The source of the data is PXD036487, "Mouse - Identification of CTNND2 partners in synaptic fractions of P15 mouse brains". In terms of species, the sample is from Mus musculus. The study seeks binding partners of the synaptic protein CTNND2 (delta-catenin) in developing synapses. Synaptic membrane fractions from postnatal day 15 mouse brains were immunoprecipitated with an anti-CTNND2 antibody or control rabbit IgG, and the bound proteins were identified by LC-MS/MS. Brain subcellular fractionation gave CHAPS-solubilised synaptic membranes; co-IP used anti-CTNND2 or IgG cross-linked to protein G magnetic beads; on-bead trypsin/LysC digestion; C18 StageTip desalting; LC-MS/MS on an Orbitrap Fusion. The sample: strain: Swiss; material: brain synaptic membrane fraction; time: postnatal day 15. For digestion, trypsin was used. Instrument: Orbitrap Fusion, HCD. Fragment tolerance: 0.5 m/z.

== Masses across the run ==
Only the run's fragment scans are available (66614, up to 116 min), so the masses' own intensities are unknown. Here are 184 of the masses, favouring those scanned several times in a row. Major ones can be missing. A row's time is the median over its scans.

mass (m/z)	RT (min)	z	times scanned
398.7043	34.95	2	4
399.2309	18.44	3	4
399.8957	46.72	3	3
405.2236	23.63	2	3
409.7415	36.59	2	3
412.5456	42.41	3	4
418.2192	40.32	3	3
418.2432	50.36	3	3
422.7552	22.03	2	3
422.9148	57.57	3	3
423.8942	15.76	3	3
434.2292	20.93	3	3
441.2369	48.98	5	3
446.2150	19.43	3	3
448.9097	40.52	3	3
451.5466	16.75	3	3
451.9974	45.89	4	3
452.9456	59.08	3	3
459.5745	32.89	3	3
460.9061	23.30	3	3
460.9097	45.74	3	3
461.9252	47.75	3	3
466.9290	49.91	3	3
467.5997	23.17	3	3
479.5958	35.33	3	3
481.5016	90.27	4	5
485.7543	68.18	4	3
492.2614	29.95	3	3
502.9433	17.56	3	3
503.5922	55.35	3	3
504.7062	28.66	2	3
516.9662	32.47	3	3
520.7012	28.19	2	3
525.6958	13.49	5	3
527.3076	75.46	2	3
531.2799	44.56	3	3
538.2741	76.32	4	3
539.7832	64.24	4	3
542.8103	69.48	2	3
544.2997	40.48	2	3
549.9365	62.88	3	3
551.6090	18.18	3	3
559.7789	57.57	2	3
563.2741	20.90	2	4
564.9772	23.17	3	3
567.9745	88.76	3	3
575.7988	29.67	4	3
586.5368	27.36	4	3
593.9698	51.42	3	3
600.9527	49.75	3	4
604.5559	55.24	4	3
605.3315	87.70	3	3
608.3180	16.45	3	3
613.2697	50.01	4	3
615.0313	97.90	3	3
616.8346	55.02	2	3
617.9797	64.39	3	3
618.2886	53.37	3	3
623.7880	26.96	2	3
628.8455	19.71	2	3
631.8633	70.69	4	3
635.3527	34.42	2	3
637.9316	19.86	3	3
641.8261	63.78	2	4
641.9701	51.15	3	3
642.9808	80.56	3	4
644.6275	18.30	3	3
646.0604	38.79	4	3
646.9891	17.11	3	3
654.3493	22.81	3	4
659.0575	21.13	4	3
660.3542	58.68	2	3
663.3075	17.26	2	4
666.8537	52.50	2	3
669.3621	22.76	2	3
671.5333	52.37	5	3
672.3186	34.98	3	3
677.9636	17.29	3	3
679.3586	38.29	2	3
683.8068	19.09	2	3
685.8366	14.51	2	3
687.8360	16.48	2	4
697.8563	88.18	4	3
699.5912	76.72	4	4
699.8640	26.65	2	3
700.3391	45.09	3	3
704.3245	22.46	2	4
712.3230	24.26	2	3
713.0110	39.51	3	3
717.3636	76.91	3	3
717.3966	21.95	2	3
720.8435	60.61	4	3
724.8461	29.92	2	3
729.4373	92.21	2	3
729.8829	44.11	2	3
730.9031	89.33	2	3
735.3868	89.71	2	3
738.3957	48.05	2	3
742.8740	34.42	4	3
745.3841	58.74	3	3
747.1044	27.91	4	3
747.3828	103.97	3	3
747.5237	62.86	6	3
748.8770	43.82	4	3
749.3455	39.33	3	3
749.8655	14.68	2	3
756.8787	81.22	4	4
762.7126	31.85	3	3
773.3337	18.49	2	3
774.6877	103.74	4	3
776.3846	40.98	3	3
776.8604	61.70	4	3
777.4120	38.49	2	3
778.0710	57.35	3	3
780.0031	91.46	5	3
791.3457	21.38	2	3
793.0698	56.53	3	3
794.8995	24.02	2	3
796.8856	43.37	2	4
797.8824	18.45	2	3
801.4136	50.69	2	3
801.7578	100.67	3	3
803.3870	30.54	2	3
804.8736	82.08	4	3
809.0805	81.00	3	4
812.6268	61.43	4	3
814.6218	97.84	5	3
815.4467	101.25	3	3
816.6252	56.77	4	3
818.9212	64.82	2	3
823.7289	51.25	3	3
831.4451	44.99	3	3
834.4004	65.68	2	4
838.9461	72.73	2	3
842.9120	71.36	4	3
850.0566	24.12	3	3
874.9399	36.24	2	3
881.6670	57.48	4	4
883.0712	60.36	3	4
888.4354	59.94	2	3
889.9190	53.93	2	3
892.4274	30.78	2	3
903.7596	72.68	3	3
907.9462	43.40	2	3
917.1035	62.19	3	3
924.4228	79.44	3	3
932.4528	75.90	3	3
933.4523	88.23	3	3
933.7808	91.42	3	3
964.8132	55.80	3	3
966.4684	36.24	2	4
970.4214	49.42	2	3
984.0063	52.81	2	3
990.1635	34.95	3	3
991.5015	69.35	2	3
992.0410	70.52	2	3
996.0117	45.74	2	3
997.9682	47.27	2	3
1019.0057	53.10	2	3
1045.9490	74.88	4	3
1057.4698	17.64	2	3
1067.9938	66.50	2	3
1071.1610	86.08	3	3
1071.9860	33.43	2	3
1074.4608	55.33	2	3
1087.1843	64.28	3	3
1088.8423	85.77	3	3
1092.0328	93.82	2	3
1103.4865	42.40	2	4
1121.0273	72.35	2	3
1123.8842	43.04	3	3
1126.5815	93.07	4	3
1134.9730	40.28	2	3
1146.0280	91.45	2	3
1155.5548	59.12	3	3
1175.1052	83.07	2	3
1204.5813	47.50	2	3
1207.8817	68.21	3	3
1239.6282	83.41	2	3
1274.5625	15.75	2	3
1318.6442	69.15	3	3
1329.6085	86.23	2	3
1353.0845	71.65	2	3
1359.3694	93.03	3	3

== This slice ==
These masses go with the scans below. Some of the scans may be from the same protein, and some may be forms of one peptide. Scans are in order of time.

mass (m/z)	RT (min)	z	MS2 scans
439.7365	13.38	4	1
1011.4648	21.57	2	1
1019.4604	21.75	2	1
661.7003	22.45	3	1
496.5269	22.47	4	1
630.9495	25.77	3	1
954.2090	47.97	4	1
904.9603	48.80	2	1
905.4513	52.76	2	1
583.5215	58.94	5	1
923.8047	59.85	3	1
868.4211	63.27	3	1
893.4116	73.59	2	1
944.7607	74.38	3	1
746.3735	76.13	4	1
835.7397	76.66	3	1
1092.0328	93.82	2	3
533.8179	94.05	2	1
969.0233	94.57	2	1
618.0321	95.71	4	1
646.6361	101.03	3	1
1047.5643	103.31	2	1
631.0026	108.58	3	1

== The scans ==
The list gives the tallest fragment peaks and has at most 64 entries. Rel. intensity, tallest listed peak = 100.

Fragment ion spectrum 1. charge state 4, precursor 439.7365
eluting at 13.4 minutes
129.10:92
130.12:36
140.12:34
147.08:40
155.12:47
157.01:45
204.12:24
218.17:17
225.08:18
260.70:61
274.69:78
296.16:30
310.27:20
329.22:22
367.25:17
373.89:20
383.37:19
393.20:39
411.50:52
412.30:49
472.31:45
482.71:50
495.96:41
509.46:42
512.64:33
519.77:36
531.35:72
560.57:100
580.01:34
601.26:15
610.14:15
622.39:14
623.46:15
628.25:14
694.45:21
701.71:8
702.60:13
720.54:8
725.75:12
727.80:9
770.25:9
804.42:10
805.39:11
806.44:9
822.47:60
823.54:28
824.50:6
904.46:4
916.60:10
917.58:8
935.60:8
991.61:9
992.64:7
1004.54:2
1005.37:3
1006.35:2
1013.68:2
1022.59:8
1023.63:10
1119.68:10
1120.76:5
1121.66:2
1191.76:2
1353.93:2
Annotation: 147.08: y1, 204.12: y2, 822.47: y7, 935.60: y8, 1022.59: y9, 1119.68: y10, 560.57: y10^2+, 373.89: y10^3+, 472.31: y13^3+, 495.96: y14^3+, 519.77: y15^3+, 411.50: b9^2+, 129.10: y1-18, 770.25: y15-18^2+ or y15-17^2+, 804.42: y7-18 or b9-17, 823.54: y7 isotope, 1120.76: y10 isotope
Call: QAAASHAPSLPERVHGK (confident)
Protein: 480-kDa ankyrinG (Ank3, W6PPR4)

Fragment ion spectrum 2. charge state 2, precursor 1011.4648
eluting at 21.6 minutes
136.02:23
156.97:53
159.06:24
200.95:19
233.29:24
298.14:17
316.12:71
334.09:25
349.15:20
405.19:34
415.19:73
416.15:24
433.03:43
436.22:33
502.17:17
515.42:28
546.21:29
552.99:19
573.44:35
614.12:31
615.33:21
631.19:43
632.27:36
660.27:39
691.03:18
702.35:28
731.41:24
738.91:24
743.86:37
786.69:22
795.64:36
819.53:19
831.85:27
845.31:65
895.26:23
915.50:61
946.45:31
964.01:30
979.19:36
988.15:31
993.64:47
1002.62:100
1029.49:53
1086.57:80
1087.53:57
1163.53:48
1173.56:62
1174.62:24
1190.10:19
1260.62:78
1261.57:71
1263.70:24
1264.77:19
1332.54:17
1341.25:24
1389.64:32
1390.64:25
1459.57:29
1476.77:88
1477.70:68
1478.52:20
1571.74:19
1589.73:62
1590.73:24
Annotation: 349.15: y3, 436.22: y4, 573.44: y5, 660.27: y6, 731.41: y7, 845.31: y8, 1029.49: y10, 515.42: y10^2+, 1086.57: y11, 1173.56: y12, 1260.62: y13, 631.19: y13^2+, 1389.64: y14, 1476.77: y15, 738.91: y15^2+, 1589.73: y16, 795.64: y16^2+, 233.29: b2, 334.09: b3, 433.03: b4, 546.21: b5, 993.64: b10, 1459.57: y15-17, 1571.74: y16-18, 316.12: b3-18, 415.19: b4-18, 1263.70: a13, 1002.62: parent-18^2+, 416.15: b4-18 isotope, 1087.53: y11 isotope, 1174.62: y12 isotope, 1261.57: y13 isotope, 1390.64: y14 isotope, 1477.70: y15 isotope, 1590.73: y16 isotope
Call: MTTVLSESSGPSNASHSSSR (confident)
Protein: Phospholipid transfer protein C2CD2L (C2cd2l, Q80X80)

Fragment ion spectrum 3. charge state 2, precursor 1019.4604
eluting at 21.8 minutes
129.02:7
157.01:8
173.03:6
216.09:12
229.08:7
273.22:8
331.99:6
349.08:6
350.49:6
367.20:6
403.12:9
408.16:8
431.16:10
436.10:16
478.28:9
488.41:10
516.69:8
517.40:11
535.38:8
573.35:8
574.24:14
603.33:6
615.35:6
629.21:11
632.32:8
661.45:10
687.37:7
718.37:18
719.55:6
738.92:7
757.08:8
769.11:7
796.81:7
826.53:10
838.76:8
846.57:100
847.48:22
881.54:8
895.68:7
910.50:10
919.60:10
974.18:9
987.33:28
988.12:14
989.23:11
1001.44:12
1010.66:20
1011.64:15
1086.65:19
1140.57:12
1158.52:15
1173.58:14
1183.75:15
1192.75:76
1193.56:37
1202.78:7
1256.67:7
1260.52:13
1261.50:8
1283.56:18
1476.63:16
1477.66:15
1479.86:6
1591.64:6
Against scan 2, the neutral mass is about 15.99 Da heavier. Recurring here: that scan's y3, y4, y5, y11, y12, y13, y15 and y15^2+.
Annotation: 349.08: y3, 436.10: y4, 573.35: y5, 1086.65: y11, 1173.58: y12, 1260.52: y13, 1476.63: y15, 738.92: y15^2+, 895.68: y18^2+, 331.99: b3-18, 431.16: b4-18, 632.32: b6-17, 1010.66: parent-18^2+, 1261.50: y13 isotope, 1477.66: y15 isotope
Call: M[Oxidation]TTVLSESSGPSNASHSSSR (confident)
Protein: Phospholipid transfer protein C2CD2L (C2cd2l, Q80X80)

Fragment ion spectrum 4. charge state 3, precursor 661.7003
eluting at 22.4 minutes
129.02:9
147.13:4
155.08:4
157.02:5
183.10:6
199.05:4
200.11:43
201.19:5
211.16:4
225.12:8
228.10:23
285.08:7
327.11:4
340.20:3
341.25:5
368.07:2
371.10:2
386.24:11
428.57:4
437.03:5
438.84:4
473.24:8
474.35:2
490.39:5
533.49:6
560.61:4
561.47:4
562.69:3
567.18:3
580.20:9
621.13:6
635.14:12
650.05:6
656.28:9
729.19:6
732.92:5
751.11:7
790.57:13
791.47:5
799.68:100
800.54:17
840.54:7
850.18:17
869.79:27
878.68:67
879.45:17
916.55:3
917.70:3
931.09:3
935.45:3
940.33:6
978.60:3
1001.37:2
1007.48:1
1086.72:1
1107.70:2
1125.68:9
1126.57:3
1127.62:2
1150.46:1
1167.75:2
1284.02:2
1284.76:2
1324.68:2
Annotation: 147.13: y1, 473.24: y4, 751.11: y14^2+, 799.68: y15^2+, 850.18: y16^2+, 878.68: y17^2+, 228.10: b2, 285.08: b3, 386.24: b4, 129.02: y1-18, 790.57: y15-18^2+, 580.20: y17-18^3+, 211.16: b2-17, 368.07: b4-18, 200.11: a2, 869.79: y17-18^2+ or y17-17^2+, 474.35: y4 isotope
Call: NLGTPTSSTPRPSITPTKK (probable)
Protein: Phospholipid transfer protein C2CD2L (C2cd2l, Q80X80)

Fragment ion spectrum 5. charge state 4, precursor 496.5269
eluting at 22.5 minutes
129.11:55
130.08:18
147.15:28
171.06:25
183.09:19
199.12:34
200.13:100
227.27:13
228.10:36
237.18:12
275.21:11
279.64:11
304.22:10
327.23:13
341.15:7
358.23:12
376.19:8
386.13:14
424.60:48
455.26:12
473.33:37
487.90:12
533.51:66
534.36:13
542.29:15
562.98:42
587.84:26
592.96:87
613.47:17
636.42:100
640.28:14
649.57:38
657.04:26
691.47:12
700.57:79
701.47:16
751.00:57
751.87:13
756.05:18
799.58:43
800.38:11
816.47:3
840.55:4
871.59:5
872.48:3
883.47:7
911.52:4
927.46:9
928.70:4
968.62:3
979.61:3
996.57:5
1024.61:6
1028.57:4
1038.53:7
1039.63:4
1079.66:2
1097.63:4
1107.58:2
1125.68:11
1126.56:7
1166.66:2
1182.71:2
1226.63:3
Same neutral mass as scan 4, in a different charge state and at about the same time. The peaks in common include that scan's b2, b4, y1, y4, y14^2+ and y15^2+.
Annotation: 147.15: y1, 275.21: y2, 376.19: y3, 473.33: y4, 237.18: y4^2+, 871.59: y8, 562.98: y10^2+, 613.47: y11^2+, 657.04: y12^2+, 700.57: y13^2+, 751.00: y14^2+, 799.58: y15^2+, 533.51: y15^3+, 228.10: b2, 386.13: b4, 756.05: b15^2+, 129.11: y1-18, 1107.58: y10-17, 691.47: y13-18^2+, 200.13: a2, 358.23: y3-18 or a4, 455.26: y4-18 or a5, 640.28: b13-17^2+ or b13-18^2+, 872.48: y8 isotope
Call: NLGTPTSSTPRPSITPTKK (confident)
Protein: Phospholipid transfer protein C2CD2L (C2cd2l, Q80X80)

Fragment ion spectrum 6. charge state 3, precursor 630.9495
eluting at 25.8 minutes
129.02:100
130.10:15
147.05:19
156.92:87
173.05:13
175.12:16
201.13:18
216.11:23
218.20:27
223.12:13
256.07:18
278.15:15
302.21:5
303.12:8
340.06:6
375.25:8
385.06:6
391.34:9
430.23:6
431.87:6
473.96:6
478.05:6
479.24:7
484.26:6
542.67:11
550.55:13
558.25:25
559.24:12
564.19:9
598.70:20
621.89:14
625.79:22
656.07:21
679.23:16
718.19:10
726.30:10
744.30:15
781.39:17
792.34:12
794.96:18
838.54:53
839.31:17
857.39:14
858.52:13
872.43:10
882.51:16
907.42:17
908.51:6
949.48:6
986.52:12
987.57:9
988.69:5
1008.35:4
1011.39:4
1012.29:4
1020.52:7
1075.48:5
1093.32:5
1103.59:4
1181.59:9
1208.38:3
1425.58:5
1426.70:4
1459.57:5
Annotation: 147.05: y1, 218.20: y2, 781.39: y6, 391.34: y6^2+, 1011.39: y8, 1181.59: y10, 656.07: y11^2+, 1425.58: y12, 794.96: y13^2+, 838.54: y14^2+, 216.11: b2, 303.12: b3, 129.02: y1-18, 201.13: y2-17, 564.19: b5-17, 1093.32: b10-17, 1426.70: y12 isotope
Call: SKSYDEGLDDYREDAK (confident)
Protein: Rho GTPase-activating protein 21 (Arhgap21, Q6DFV3)

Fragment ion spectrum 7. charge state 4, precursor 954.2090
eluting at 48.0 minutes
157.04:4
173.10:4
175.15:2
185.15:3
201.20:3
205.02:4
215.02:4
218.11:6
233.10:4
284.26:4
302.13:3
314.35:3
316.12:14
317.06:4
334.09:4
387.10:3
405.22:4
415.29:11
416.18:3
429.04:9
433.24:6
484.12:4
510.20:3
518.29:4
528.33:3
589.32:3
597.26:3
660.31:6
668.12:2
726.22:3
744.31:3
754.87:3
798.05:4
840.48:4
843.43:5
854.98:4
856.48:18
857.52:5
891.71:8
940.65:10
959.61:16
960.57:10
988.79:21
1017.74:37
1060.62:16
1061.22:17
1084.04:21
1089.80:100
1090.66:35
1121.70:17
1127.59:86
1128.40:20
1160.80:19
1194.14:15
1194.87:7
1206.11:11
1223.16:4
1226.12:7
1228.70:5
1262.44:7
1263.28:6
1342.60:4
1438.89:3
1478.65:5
Annotation: 175.15: y1, 589.32: y5, 660.31: y6, 856.48: y8, 429.04: y8^2+, 1342.60: y13, 840.48: y16^2+, 940.65: y27^3+, 959.61: y28^3+, 988.79: y29^3+, 1060.62: y31^3+, 1089.80: y32^3+, 1127.59: y33^3+, 1194.14: y35^3+, 233.10: b2, 334.09: b3, 433.24: b4, 1478.65: b29^2+, 157.04: y1-18, 1061.22: y20-18^2+, 215.02: b2-18, 316.12: b3-18, 415.29: b4-18, 528.33: b5-18, 744.31: b7-18, 205.02: a2, 405.22: a4, 518.29: a5, 1017.74: y30^3+ or y19-18^2+, 416.18: b4-18 isotope, 857.52: y8 isotope
Call: MTTVLSESSGPSNASHSSSRESHLSNGLDPVAETAIR selected as M+2 (probable)
Protein: Phospholipid transfer protein C2CD2L (C2cd2l, Q80X80)

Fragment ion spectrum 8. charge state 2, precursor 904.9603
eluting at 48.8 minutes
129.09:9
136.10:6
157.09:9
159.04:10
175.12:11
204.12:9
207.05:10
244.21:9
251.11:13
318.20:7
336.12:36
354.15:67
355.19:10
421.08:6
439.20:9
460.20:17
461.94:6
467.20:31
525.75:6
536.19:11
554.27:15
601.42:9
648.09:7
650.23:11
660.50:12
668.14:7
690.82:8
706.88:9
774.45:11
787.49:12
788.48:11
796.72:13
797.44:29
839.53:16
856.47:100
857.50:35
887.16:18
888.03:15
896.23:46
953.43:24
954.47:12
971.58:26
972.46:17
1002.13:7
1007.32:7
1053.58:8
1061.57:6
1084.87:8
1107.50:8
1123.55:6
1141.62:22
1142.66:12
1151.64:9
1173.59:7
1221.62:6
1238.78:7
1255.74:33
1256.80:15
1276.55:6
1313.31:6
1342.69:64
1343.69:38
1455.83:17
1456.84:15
Annotation: 175.12: y1, 460.20: y4, 660.50: y6, 856.47: y8, 971.58: y9, 1141.62: y11, 1255.74: y12, 1342.69: y13, 1455.83: y14, 354.15: b3, 467.20: b4, 554.27: b5, 953.43: b9, 525.75: b10^2+, 157.09: y1-18, 839.53: y8-17, 1123.55: y11-18, 1238.78: y12-17, 336.12: b3-18, 536.19: b5-18, 650.23: b6-18, 439.20: a4, 896.23: parent-18^2+, 355.19: b3 isotope, 857.50: y8 isotope, 972.46: y9 isotope, 1142.66: y11 isotope, 1256.80: y12 isotope, 1343.69: y13 isotope, 1456.84: y14 isotope
Call: ESHLSNGLDPVAETAIR (confident)
Protein: Phospholipid transfer protein C2CD2L (C2cd2l, Q80X80)

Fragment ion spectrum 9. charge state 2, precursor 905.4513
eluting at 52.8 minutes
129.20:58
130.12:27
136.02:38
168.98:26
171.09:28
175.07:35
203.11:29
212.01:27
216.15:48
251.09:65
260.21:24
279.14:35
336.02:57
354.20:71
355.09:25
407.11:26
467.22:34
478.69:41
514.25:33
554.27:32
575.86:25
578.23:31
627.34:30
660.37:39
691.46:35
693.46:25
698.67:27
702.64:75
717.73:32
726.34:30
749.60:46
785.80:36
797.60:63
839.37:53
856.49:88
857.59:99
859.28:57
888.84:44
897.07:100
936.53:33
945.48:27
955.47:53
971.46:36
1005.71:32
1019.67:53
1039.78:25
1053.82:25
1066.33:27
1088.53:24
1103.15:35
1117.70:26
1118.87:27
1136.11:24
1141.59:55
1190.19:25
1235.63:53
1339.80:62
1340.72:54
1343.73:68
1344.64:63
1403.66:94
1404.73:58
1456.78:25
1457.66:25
Compared with scan 8, the neutral mass is about 0.98 Da heavier. Shared peaks include scan 8's b3, b4, b5, y1, y6, y8, y9 and y11.
Annotation: 175.07: y1, 660.37: y6, 856.49: y8, 971.46: y9, 1141.59: y11, 1343.73: y13, 1456.78: y14, 797.60: y15^2+, 354.20: b3, 467.22: b4, 554.27: b5, 726.34: b7, 839.37: b8, 575.86: b11^2+, 1344.64: y13 isotope, 1457.66: y14 isotope
Call: ESHLSN[Deamidated]GLDPVAETAIR (confident)
Protein: Phospholipid transfer protein C2CD2L (C2cd2l, Q80X80)

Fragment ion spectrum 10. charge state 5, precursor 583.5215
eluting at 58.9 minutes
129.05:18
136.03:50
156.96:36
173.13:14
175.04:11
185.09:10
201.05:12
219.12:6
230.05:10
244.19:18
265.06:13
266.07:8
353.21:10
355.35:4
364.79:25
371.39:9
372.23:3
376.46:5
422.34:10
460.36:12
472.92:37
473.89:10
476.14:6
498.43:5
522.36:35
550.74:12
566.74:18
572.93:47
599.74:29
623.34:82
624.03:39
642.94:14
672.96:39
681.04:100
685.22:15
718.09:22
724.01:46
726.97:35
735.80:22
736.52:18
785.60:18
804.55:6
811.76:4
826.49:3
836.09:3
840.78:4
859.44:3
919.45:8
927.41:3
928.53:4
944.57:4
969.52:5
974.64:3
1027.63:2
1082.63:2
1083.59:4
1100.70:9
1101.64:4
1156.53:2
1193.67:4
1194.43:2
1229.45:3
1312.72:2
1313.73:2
Annotation: 175.04: y1, 422.34: y7^2+, 944.57: y8, 472.92: y8^2+, 522.36: y9^2+, 623.34: y11^2+, 672.96: y12^2+, 371.39: b3, 969.52: b8, 1100.70: b9, 550.74: b9^2+, 1312.72: b11, 735.80: b13^2+, 785.60: b14^2+, 156.96: y1-18, 353.21: b3-18, 1082.63: b9-18, 1083.59: b9-17, 726.97: b13-18^2+, 572.93: y10^2+ or y16^3+, 685.22: b12^2+ or b19-18^3+, 1101.64: b9 isotope, 1313.73: b11 isotope
Call: KIELDRTIMPDGTVVTTVTTVQSRPR (confident)
Protein: Phospholipid transfer protein C2CD2L (C2cd2l, Q80X80)

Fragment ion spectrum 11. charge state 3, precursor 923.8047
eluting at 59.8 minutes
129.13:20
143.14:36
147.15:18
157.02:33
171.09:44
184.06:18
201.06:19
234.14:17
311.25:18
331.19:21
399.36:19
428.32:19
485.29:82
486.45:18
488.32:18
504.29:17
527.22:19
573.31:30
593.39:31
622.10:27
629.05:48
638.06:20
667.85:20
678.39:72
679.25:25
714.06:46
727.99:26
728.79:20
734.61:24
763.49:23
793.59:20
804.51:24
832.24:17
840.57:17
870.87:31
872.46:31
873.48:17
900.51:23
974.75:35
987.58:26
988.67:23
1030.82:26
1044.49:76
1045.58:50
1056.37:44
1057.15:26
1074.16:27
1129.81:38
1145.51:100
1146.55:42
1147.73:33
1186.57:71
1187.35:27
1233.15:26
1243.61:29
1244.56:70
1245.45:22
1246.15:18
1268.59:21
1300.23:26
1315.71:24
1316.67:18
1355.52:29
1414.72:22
Annotation: 147.15: y1, 331.19: y3, 428.32: y4, 485.29: y5, 872.46: y9, 987.58: y10, 1044.49: y11, 1145.51: y12, 573.31: y12^2+, 1244.56: y13, 1315.71: y14, 1414.72: y15, 1056.37: y21^2+, 1186.57: y24^2+, 1243.61: y25^2+, 1300.23: y26^2+, 171.09: b2, 629.05: b12^2+, 1355.52: b13, 678.39: b13^2+, 727.99: b14^2+, 763.49: b15^2+, 129.13: y1-18, 143.14: a2, 486.45: y5 isotope, 873.48: y9 isotope, 1045.58: y11 isotope, 1146.55: y12 isotope, 1245.45: y13 isotope, 1316.67: y14 isotope
Call: GIIDSTAGEQRQVVAVTGDGTNDGPALK (confident)
Protein: Plasma membrane calcium-transporting ATPase 4 (Atp2b4, Q6Q477)

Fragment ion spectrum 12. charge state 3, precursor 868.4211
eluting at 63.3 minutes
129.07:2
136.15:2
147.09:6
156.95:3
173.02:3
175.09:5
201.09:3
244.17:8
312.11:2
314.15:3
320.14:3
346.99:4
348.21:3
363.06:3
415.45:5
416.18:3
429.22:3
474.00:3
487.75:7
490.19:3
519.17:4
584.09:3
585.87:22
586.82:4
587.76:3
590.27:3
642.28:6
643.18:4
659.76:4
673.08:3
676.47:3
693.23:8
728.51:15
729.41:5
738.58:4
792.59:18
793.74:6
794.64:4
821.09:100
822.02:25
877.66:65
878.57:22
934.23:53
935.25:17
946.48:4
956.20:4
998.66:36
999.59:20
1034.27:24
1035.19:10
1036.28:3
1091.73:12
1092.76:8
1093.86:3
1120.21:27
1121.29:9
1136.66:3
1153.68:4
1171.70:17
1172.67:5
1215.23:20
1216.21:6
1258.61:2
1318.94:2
Annotation: 490.19: y4, 487.75: y9^2+, 585.87: y11^2+, 728.51: y14^2+, 792.59: y15^2+, 821.09: y16^2+, 877.66: y17^2+, 934.23: y18^2+, 998.66: y19^2+, 1034.27: y20^2+, 1091.73: y21^2+, 1120.21: y22^2+, 1258.61: y25^2+, 1153.68: y11-17, 519.17: b6-18, 590.27: b7-18, 147.09: a2, 244.17: y2-18 or b3-18, 1171.70: y23^2+ or b24^2+, 1215.23: b25^2+ or y24^2+
Call: SSSCGDAELLGQATLPVGSPSRPMSR (confident)
Protein: Phospholipid transfer protein C2CD2L (C2cd2l, Q80X80)

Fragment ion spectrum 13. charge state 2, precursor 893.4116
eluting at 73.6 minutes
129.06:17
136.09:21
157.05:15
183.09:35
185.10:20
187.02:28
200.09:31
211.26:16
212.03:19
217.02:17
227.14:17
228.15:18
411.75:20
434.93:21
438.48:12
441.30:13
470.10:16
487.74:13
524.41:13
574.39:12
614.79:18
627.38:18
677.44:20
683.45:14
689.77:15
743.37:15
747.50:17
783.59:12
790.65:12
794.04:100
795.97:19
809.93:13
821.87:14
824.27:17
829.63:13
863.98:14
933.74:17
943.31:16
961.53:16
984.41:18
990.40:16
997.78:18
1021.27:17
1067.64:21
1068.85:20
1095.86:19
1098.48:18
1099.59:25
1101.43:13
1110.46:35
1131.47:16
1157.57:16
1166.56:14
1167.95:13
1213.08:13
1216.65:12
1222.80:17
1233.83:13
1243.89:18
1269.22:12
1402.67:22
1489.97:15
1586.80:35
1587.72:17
Annotation: 441.30: y3, 627.38: y5, 984.41: y8, 1099.59: y9, 614.79: y10^2+, 1402.67: y12, 1586.80: y14, 794.04: y14^2+, 200.09: b2, 129.06: y1-18, 183.09: b2-17, 1131.47: a11, 1587.72: y14 isotope
Call: AQPSSSEDELDSVFFK (confident)
Protein: Rho GTPase-activating protein 21 (Arhgap21, Q6DFV3)

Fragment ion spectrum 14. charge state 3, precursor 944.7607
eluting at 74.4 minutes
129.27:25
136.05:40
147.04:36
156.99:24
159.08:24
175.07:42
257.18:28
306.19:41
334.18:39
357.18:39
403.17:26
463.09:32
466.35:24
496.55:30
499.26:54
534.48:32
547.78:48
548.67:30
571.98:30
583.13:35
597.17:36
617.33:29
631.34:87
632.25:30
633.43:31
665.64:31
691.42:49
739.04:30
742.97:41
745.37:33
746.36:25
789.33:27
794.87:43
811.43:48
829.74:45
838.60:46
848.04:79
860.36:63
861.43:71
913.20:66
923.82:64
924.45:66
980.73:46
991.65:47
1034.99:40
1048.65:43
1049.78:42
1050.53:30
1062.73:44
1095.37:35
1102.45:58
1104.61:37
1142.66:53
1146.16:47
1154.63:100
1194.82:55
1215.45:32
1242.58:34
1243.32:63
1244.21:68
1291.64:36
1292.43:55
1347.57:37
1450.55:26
Annotation: 147.04: y1, 403.17: y3, 534.48: y4, 631.34: y5, 745.37: y6, 860.36: y7, 1102.45: y9, 1347.57: y12, 1450.55: y13, 159.08: b2, 466.35: b5, 691.42: b14^2+, 742.97: b15^2+, 829.74: b17^2+, 1215.45: b24^2+, 257.18: y2-18, 632.25: y5 isotope
Call: ASHLGSELGGTEELCCAAELDNPMQQK selected as M+1 (confident)
Protein: Phospholipid transfer protein C2CD2L (C2cd2l, Q80X80)

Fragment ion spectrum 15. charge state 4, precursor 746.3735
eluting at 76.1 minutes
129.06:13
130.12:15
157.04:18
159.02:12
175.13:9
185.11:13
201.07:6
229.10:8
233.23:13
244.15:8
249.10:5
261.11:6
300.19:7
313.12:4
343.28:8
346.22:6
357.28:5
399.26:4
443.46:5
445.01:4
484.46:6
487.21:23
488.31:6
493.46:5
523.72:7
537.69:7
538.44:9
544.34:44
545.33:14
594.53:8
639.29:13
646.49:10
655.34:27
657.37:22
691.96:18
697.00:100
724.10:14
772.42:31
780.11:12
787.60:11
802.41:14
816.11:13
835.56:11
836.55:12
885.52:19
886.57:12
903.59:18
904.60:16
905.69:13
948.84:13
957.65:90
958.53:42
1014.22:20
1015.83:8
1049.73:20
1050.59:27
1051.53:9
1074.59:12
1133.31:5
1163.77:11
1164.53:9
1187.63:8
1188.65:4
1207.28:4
Annotation: 175.13: y1, 487.21: y4, 544.34: y5, 657.37: y6, 772.42: y7, 885.52: y8, 443.46: y8^2+, 691.96: b12^2+, 835.56: b14^2+, 957.65: b16^2+, 1014.22: b17^2+, 1049.73: b18^2+, 1163.77: b20^2+, 157.04: y1-18, 399.26: b3-17, 159.02: immonium W, 488.31: y4 isotope, 545.33: y5 isotope, 886.57: y8 isotope
Call: WTKPMRAGPEVEWTEDLALDLGPQSR (probable)
Protein: Phospholipid transfer protein C2CD2L (C2cd2l, Q80X80)

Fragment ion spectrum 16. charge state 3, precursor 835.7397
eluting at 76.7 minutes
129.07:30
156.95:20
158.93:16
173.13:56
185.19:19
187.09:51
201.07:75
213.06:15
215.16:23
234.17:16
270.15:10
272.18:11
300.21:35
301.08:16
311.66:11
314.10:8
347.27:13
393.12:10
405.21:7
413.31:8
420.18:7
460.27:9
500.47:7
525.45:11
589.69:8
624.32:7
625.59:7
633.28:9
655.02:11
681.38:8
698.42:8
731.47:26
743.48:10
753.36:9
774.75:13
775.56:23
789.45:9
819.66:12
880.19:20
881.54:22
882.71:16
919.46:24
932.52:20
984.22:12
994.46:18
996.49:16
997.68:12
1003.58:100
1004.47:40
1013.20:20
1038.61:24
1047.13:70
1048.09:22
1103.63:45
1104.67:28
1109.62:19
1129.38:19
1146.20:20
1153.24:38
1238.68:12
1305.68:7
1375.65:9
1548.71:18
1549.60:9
Annotation: 405.21: y3, 881.54: y7, 996.49: y8, 1109.62: y9, 1238.68: y10, 1375.65: y11, 789.45: y13^2+, 919.46: y15^2+, 1003.58: y17^2+, 1047.13: y18^2+, 698.42: y18^3+, 1103.63: y19^2+, 1153.24: y20^2+, 201.07: b2, 300.21: b3, 413.31: b4, 500.47: b5, 994.46: y17-18^2+, 625.59: b12-18^2+, 173.13: a2, 272.18: a3, 882.71: y7 isotope, 997.68: y8 isotope
Call: TVVLSPAMEDSHELDLTYVTER (confident)
Protein: Tensin 3 (Tns3, A0A5F8MP98)

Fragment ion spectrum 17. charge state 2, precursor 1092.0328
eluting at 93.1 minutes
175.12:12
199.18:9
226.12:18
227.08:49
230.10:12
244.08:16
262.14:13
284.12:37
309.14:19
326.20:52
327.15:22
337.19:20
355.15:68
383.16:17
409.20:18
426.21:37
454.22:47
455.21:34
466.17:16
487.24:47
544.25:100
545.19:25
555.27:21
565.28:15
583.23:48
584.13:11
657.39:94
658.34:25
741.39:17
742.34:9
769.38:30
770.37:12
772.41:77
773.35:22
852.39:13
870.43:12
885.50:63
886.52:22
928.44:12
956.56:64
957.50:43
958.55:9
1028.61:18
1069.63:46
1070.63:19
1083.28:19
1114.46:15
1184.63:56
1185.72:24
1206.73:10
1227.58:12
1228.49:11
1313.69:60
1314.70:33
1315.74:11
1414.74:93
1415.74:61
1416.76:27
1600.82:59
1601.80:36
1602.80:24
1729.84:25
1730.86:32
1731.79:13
Compared with scan 15, the neutral mass is about 799.41 Da lighter. Recurring here: that scan's y1, y4, y5, y6, y7 and y8.
Annotation: 175.12: y1, 262.14: y2, 487.24: y4, 544.25: y5, 657.39: y6, 772.41: y7, 885.50: y8, 956.56: y9, 1069.63: y10, 1184.63: y11, 1313.69: y12, 1414.74: y13, 1600.82: y14, 1729.84: y15, 226.12: b3, 355.15: b4, 454.22: b5, 583.23: b6, 769.38: b7, 870.43: b8, 1114.46: b10, 1227.58: b11, 244.08: y2-18, 337.19: b4-18, 565.28: b6-18, 852.39: b8-18, 426.21: a5, 555.27: a6, 741.39: a7, 1083.28: parent-18^2+, 545.19: y5 isotope, 584.13: b6 isotope, 658.34: y6 isotope, 770.37: b7 isotope, 773.35: y7 isotope, 886.52: y8 isotope, 957.50: y9 isotope, 1070.63: y10 isotope, 1185.72: y11 isotope, 1228.49: b11 isotope, 1314.70: y12 isotope, 1415.74: y13 isotope, 1601.80: y14 isotope, 1730.86: y15 isotope
Call: AGPEVEWTEDLALDLGPQSR (confident)
Protein: Phospholipid transfer protein C2CD2L (C2cd2l, Q80X80)

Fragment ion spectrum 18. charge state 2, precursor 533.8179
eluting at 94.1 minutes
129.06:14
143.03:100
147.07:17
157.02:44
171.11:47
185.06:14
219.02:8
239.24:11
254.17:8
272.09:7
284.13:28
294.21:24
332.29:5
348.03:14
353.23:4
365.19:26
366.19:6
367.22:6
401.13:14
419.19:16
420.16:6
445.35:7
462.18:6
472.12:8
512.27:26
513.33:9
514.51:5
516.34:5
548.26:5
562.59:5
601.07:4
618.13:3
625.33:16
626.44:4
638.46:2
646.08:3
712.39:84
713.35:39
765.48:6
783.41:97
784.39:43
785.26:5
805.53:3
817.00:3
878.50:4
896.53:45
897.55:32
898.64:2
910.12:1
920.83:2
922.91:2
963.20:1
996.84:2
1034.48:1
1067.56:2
Annotation: 147.07: y1, 294.21: y2, 365.19: y3, 512.27: y4, 625.33: y5, 712.39: y6, 783.41: y7, 896.53: y8, 171.11: b2, 284.13: b3, 129.06: y1-18, 765.48: y7-18, 878.50: y8-18, 143.03: a2, 366.19: y3 isotope, 513.33: y4 isotope, 626.44: y5 isotope, 713.35: y6 isotope, 784.39: y7 isotope, 897.55: y8 isotope
Call: GLLASLFAFK (confident)
Protein: Phospholipid transfer protein C2CD2L (C2cd2l, Q80X80)

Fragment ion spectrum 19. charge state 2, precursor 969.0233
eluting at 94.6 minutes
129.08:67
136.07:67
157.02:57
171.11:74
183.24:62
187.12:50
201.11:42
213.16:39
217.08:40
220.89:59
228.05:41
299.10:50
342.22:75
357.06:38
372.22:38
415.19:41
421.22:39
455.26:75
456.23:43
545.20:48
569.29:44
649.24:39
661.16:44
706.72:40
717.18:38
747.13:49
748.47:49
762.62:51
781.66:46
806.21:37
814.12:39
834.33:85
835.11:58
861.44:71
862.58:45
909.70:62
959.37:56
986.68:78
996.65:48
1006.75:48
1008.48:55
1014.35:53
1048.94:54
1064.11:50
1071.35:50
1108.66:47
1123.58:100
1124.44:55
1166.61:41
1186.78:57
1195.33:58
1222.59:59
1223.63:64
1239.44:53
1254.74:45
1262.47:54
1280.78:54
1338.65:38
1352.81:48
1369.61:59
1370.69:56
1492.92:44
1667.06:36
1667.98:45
Annotation: 569.29: y5, 986.68: y9, 1369.61: y13, 213.16: b2, 342.22: b3, 455.26: b4, 781.66: b7, 129.08: y1-18, 136.07: immonium Y, 1370.69: y13 isotope
Call: VLELIVNGISINCAYTSK (probable)
Protein: Plasma membrane calcium-transporting ATPase 4 (Atp2b4, Q6Q477)

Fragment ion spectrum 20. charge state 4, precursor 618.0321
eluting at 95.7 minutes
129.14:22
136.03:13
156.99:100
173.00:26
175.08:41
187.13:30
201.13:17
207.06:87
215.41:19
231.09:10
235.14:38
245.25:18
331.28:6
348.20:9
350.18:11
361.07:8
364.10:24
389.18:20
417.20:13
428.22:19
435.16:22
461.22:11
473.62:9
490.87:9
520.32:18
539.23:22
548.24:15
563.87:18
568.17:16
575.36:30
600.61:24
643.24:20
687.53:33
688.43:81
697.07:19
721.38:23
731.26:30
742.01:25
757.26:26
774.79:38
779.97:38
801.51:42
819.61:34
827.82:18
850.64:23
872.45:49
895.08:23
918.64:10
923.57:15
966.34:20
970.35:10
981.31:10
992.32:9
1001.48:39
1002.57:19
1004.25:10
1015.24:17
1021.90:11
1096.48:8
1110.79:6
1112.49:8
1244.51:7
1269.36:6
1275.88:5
Annotation: 175.08: y1, 361.07: y2, 731.26: y5, 687.53: y10^2+, 575.36: y13^3+, 1112.49: y17^2+, 742.01: y17^3+, 981.31: b8, 1096.48: b9, 156.99: y1-18, 348.20: a3
Call: MDERTNFSDFMNHLQELWR (confident)
Protein: E3 ubiquitin-protein ligase RNF213 (Rnf213, E9Q555)

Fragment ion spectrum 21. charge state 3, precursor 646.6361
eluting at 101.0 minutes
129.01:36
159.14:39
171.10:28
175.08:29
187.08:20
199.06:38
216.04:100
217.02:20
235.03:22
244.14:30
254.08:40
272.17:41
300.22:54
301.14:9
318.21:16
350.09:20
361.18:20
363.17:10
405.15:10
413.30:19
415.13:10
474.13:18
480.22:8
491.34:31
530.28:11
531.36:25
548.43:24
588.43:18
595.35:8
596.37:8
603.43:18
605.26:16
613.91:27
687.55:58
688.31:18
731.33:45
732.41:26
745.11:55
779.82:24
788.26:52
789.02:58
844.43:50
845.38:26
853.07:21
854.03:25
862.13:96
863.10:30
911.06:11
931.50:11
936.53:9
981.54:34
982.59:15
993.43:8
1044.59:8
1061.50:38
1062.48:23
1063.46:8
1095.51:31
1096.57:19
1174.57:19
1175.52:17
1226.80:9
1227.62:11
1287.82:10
Compared with scan 20, the neutral mass is about 531.21 Da lighter. The peaks in common include scan 20's y1, y2, y5 and y10^2+.
Annotation: 175.08: y1, 361.18: y2, 474.13: y3, 603.43: y4, 731.33: y5, 844.43: y6, 981.54: y7, 491.34: y7^2+, 1095.51: y8, 548.43: y8^2+, 613.91: y9^2+, 687.55: y10^2+, 745.11: y11^2+, 788.26: y12^2+, 862.13: y13^2+, 216.04: b2, 363.17: b3, 853.07: y13-18^2+, 199.06: b2-17, 413.30: b7-18^2+, 595.35: b10-18^2+, 159.14: immonium W, 732.41: y5 isotope, 845.38: y6 isotope, 982.59: y7 isotope, 1096.57: y8 isotope
Call: TNFSDFMNHLQELWR (confident)
Protein: E3 ubiquitin-protein ligase RNF213 (Rnf213, E9Q555)

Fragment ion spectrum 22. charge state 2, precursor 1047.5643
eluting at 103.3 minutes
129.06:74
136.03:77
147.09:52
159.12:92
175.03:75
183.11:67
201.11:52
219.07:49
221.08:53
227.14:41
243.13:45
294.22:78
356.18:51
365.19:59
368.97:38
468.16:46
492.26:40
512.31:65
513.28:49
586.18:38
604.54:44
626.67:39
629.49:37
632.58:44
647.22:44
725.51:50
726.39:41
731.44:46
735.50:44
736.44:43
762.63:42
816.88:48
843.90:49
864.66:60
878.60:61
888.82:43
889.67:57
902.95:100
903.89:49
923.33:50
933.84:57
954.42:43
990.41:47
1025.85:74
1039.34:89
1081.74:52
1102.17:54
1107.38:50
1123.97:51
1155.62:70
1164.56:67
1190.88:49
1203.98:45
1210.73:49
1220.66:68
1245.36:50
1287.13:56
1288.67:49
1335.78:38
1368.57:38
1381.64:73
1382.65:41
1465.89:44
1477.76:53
Against scan 18, this peptide measures about 1027.49 Da heavier. Recurring here: that scan's y1, y2, y3 and y4.
Annotation: 147.09: y1, 294.22: y2, 365.19: y3, 512.31: y4, 725.51: y14^2+, 902.95: y17^2+, 129.06: y1-18
Call: TSTPEEAGVRGLLASLFAFK (probable)
Protein: Phospholipid transfer protein C2CD2L (C2cd2l, Q80X80)

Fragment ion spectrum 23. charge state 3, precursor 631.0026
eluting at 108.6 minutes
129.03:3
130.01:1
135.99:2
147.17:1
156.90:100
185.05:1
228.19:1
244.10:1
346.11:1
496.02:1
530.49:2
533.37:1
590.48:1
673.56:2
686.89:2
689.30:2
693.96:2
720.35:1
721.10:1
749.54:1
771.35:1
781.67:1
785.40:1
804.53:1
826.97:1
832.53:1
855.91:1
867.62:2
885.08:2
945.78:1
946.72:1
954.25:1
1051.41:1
Annotation: no assignments
Call: RARPM[Oxidation]MKHPEHIFPK (likely); alternatively RIVMPDLEPSRSPTHR (unlikely)
The fragments do not clearly separate these candidates.

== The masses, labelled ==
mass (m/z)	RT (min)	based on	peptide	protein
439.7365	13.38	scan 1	QAAASHAPSLPERVHGK	Ank3
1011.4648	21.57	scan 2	MTTVLSESSGPSNASHSSSR	C2cd2l
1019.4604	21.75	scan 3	M[Oxidation]TTVLSESSGPSNASHSSSR	C2cd2l
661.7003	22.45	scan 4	NLGTPTSSTPRPSITPTKK	C2cd2l
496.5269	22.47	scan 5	NLGTPTSSTPRPSITPTKK	C2cd2l
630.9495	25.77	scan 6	SKSYDEGLDDYREDAK	Arhgap21
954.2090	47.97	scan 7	MTTVLSESSGPSNASHSSSRESHLSNGLDPVAETAIR selected as M+2	C2cd2l
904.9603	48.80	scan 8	ESHLSNGLDPVAETAIR	C2cd2l
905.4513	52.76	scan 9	ESHLSN[Deamidated]GLDPVAETAIR	C2cd2l
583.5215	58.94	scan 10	KIELDRTIMPDGTVVTTVTTVQSRPR	C2cd2l
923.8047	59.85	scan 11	GIIDSTAGEQRQVVAVTGDGTNDGPALK	Atp2b4
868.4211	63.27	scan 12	SSSCGDAELLGQATLPVGSPSRPMSR	C2cd2l
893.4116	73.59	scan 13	AQPSSSEDELDSVFFK	Arhgap21
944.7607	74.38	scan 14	ASHLGSELGGTEELCCAAELDNPMQQK selected as M+1	C2cd2l
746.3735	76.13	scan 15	WTKPMRAGPEVEWTEDLALDLGPQSR	C2cd2l
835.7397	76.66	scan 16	TVVLSPAMEDSHELDLTYVTER	Tns3
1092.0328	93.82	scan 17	AGPEVEWTEDLALDLGPQSR	C2cd2l
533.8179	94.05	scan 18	GLLASLFAFK	C2cd2l
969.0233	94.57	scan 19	VLELIVNGISINCAYTSK	Atp2b4
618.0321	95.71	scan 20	MDERTNFSDFMNHLQELWR	Rnf213
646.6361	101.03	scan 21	TNFSDFMNHLQELWR	Rnf213
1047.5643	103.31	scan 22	TSTPEEAGVRGLLASLFAFK	C2cd2l
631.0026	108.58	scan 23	RARPM[Oxidation]MKHPEHIFPK (uncertain)	-

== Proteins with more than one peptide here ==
- Scans 2, 3, 4, 5, 7, 8, 9, 10, 12, 14, 15, 17, 18 and 22: 11 peptides of Phospholipid transfer protein C2CD2L (C2cd2l, Q80X80). These scans cover residues 77-96, 295-347, 356-381, 414-457 and 478-514 of its 706 residues.
- Scans 6 and 13: 2 peptides of Rho GTPase-activating protein 21 (Arhgap21, Q6DFV3). These scans cover residues 873-888 and 1422-1437 of its 1945 residues.
- Scans 11 and 19: 2 peptides of Plasma membrane calcium-transporting ATPase 4 (Atp2b4, Q6Q477). These scans cover residues 501-518 and 768-795 of its 1205 residues.
- Scans 20 and 21: 2 peptides of E3 ubiquitin-protein ligase RNF213 (Rnf213, E9Q555). These scans cover residues 1442-1460 of its 5148 residues.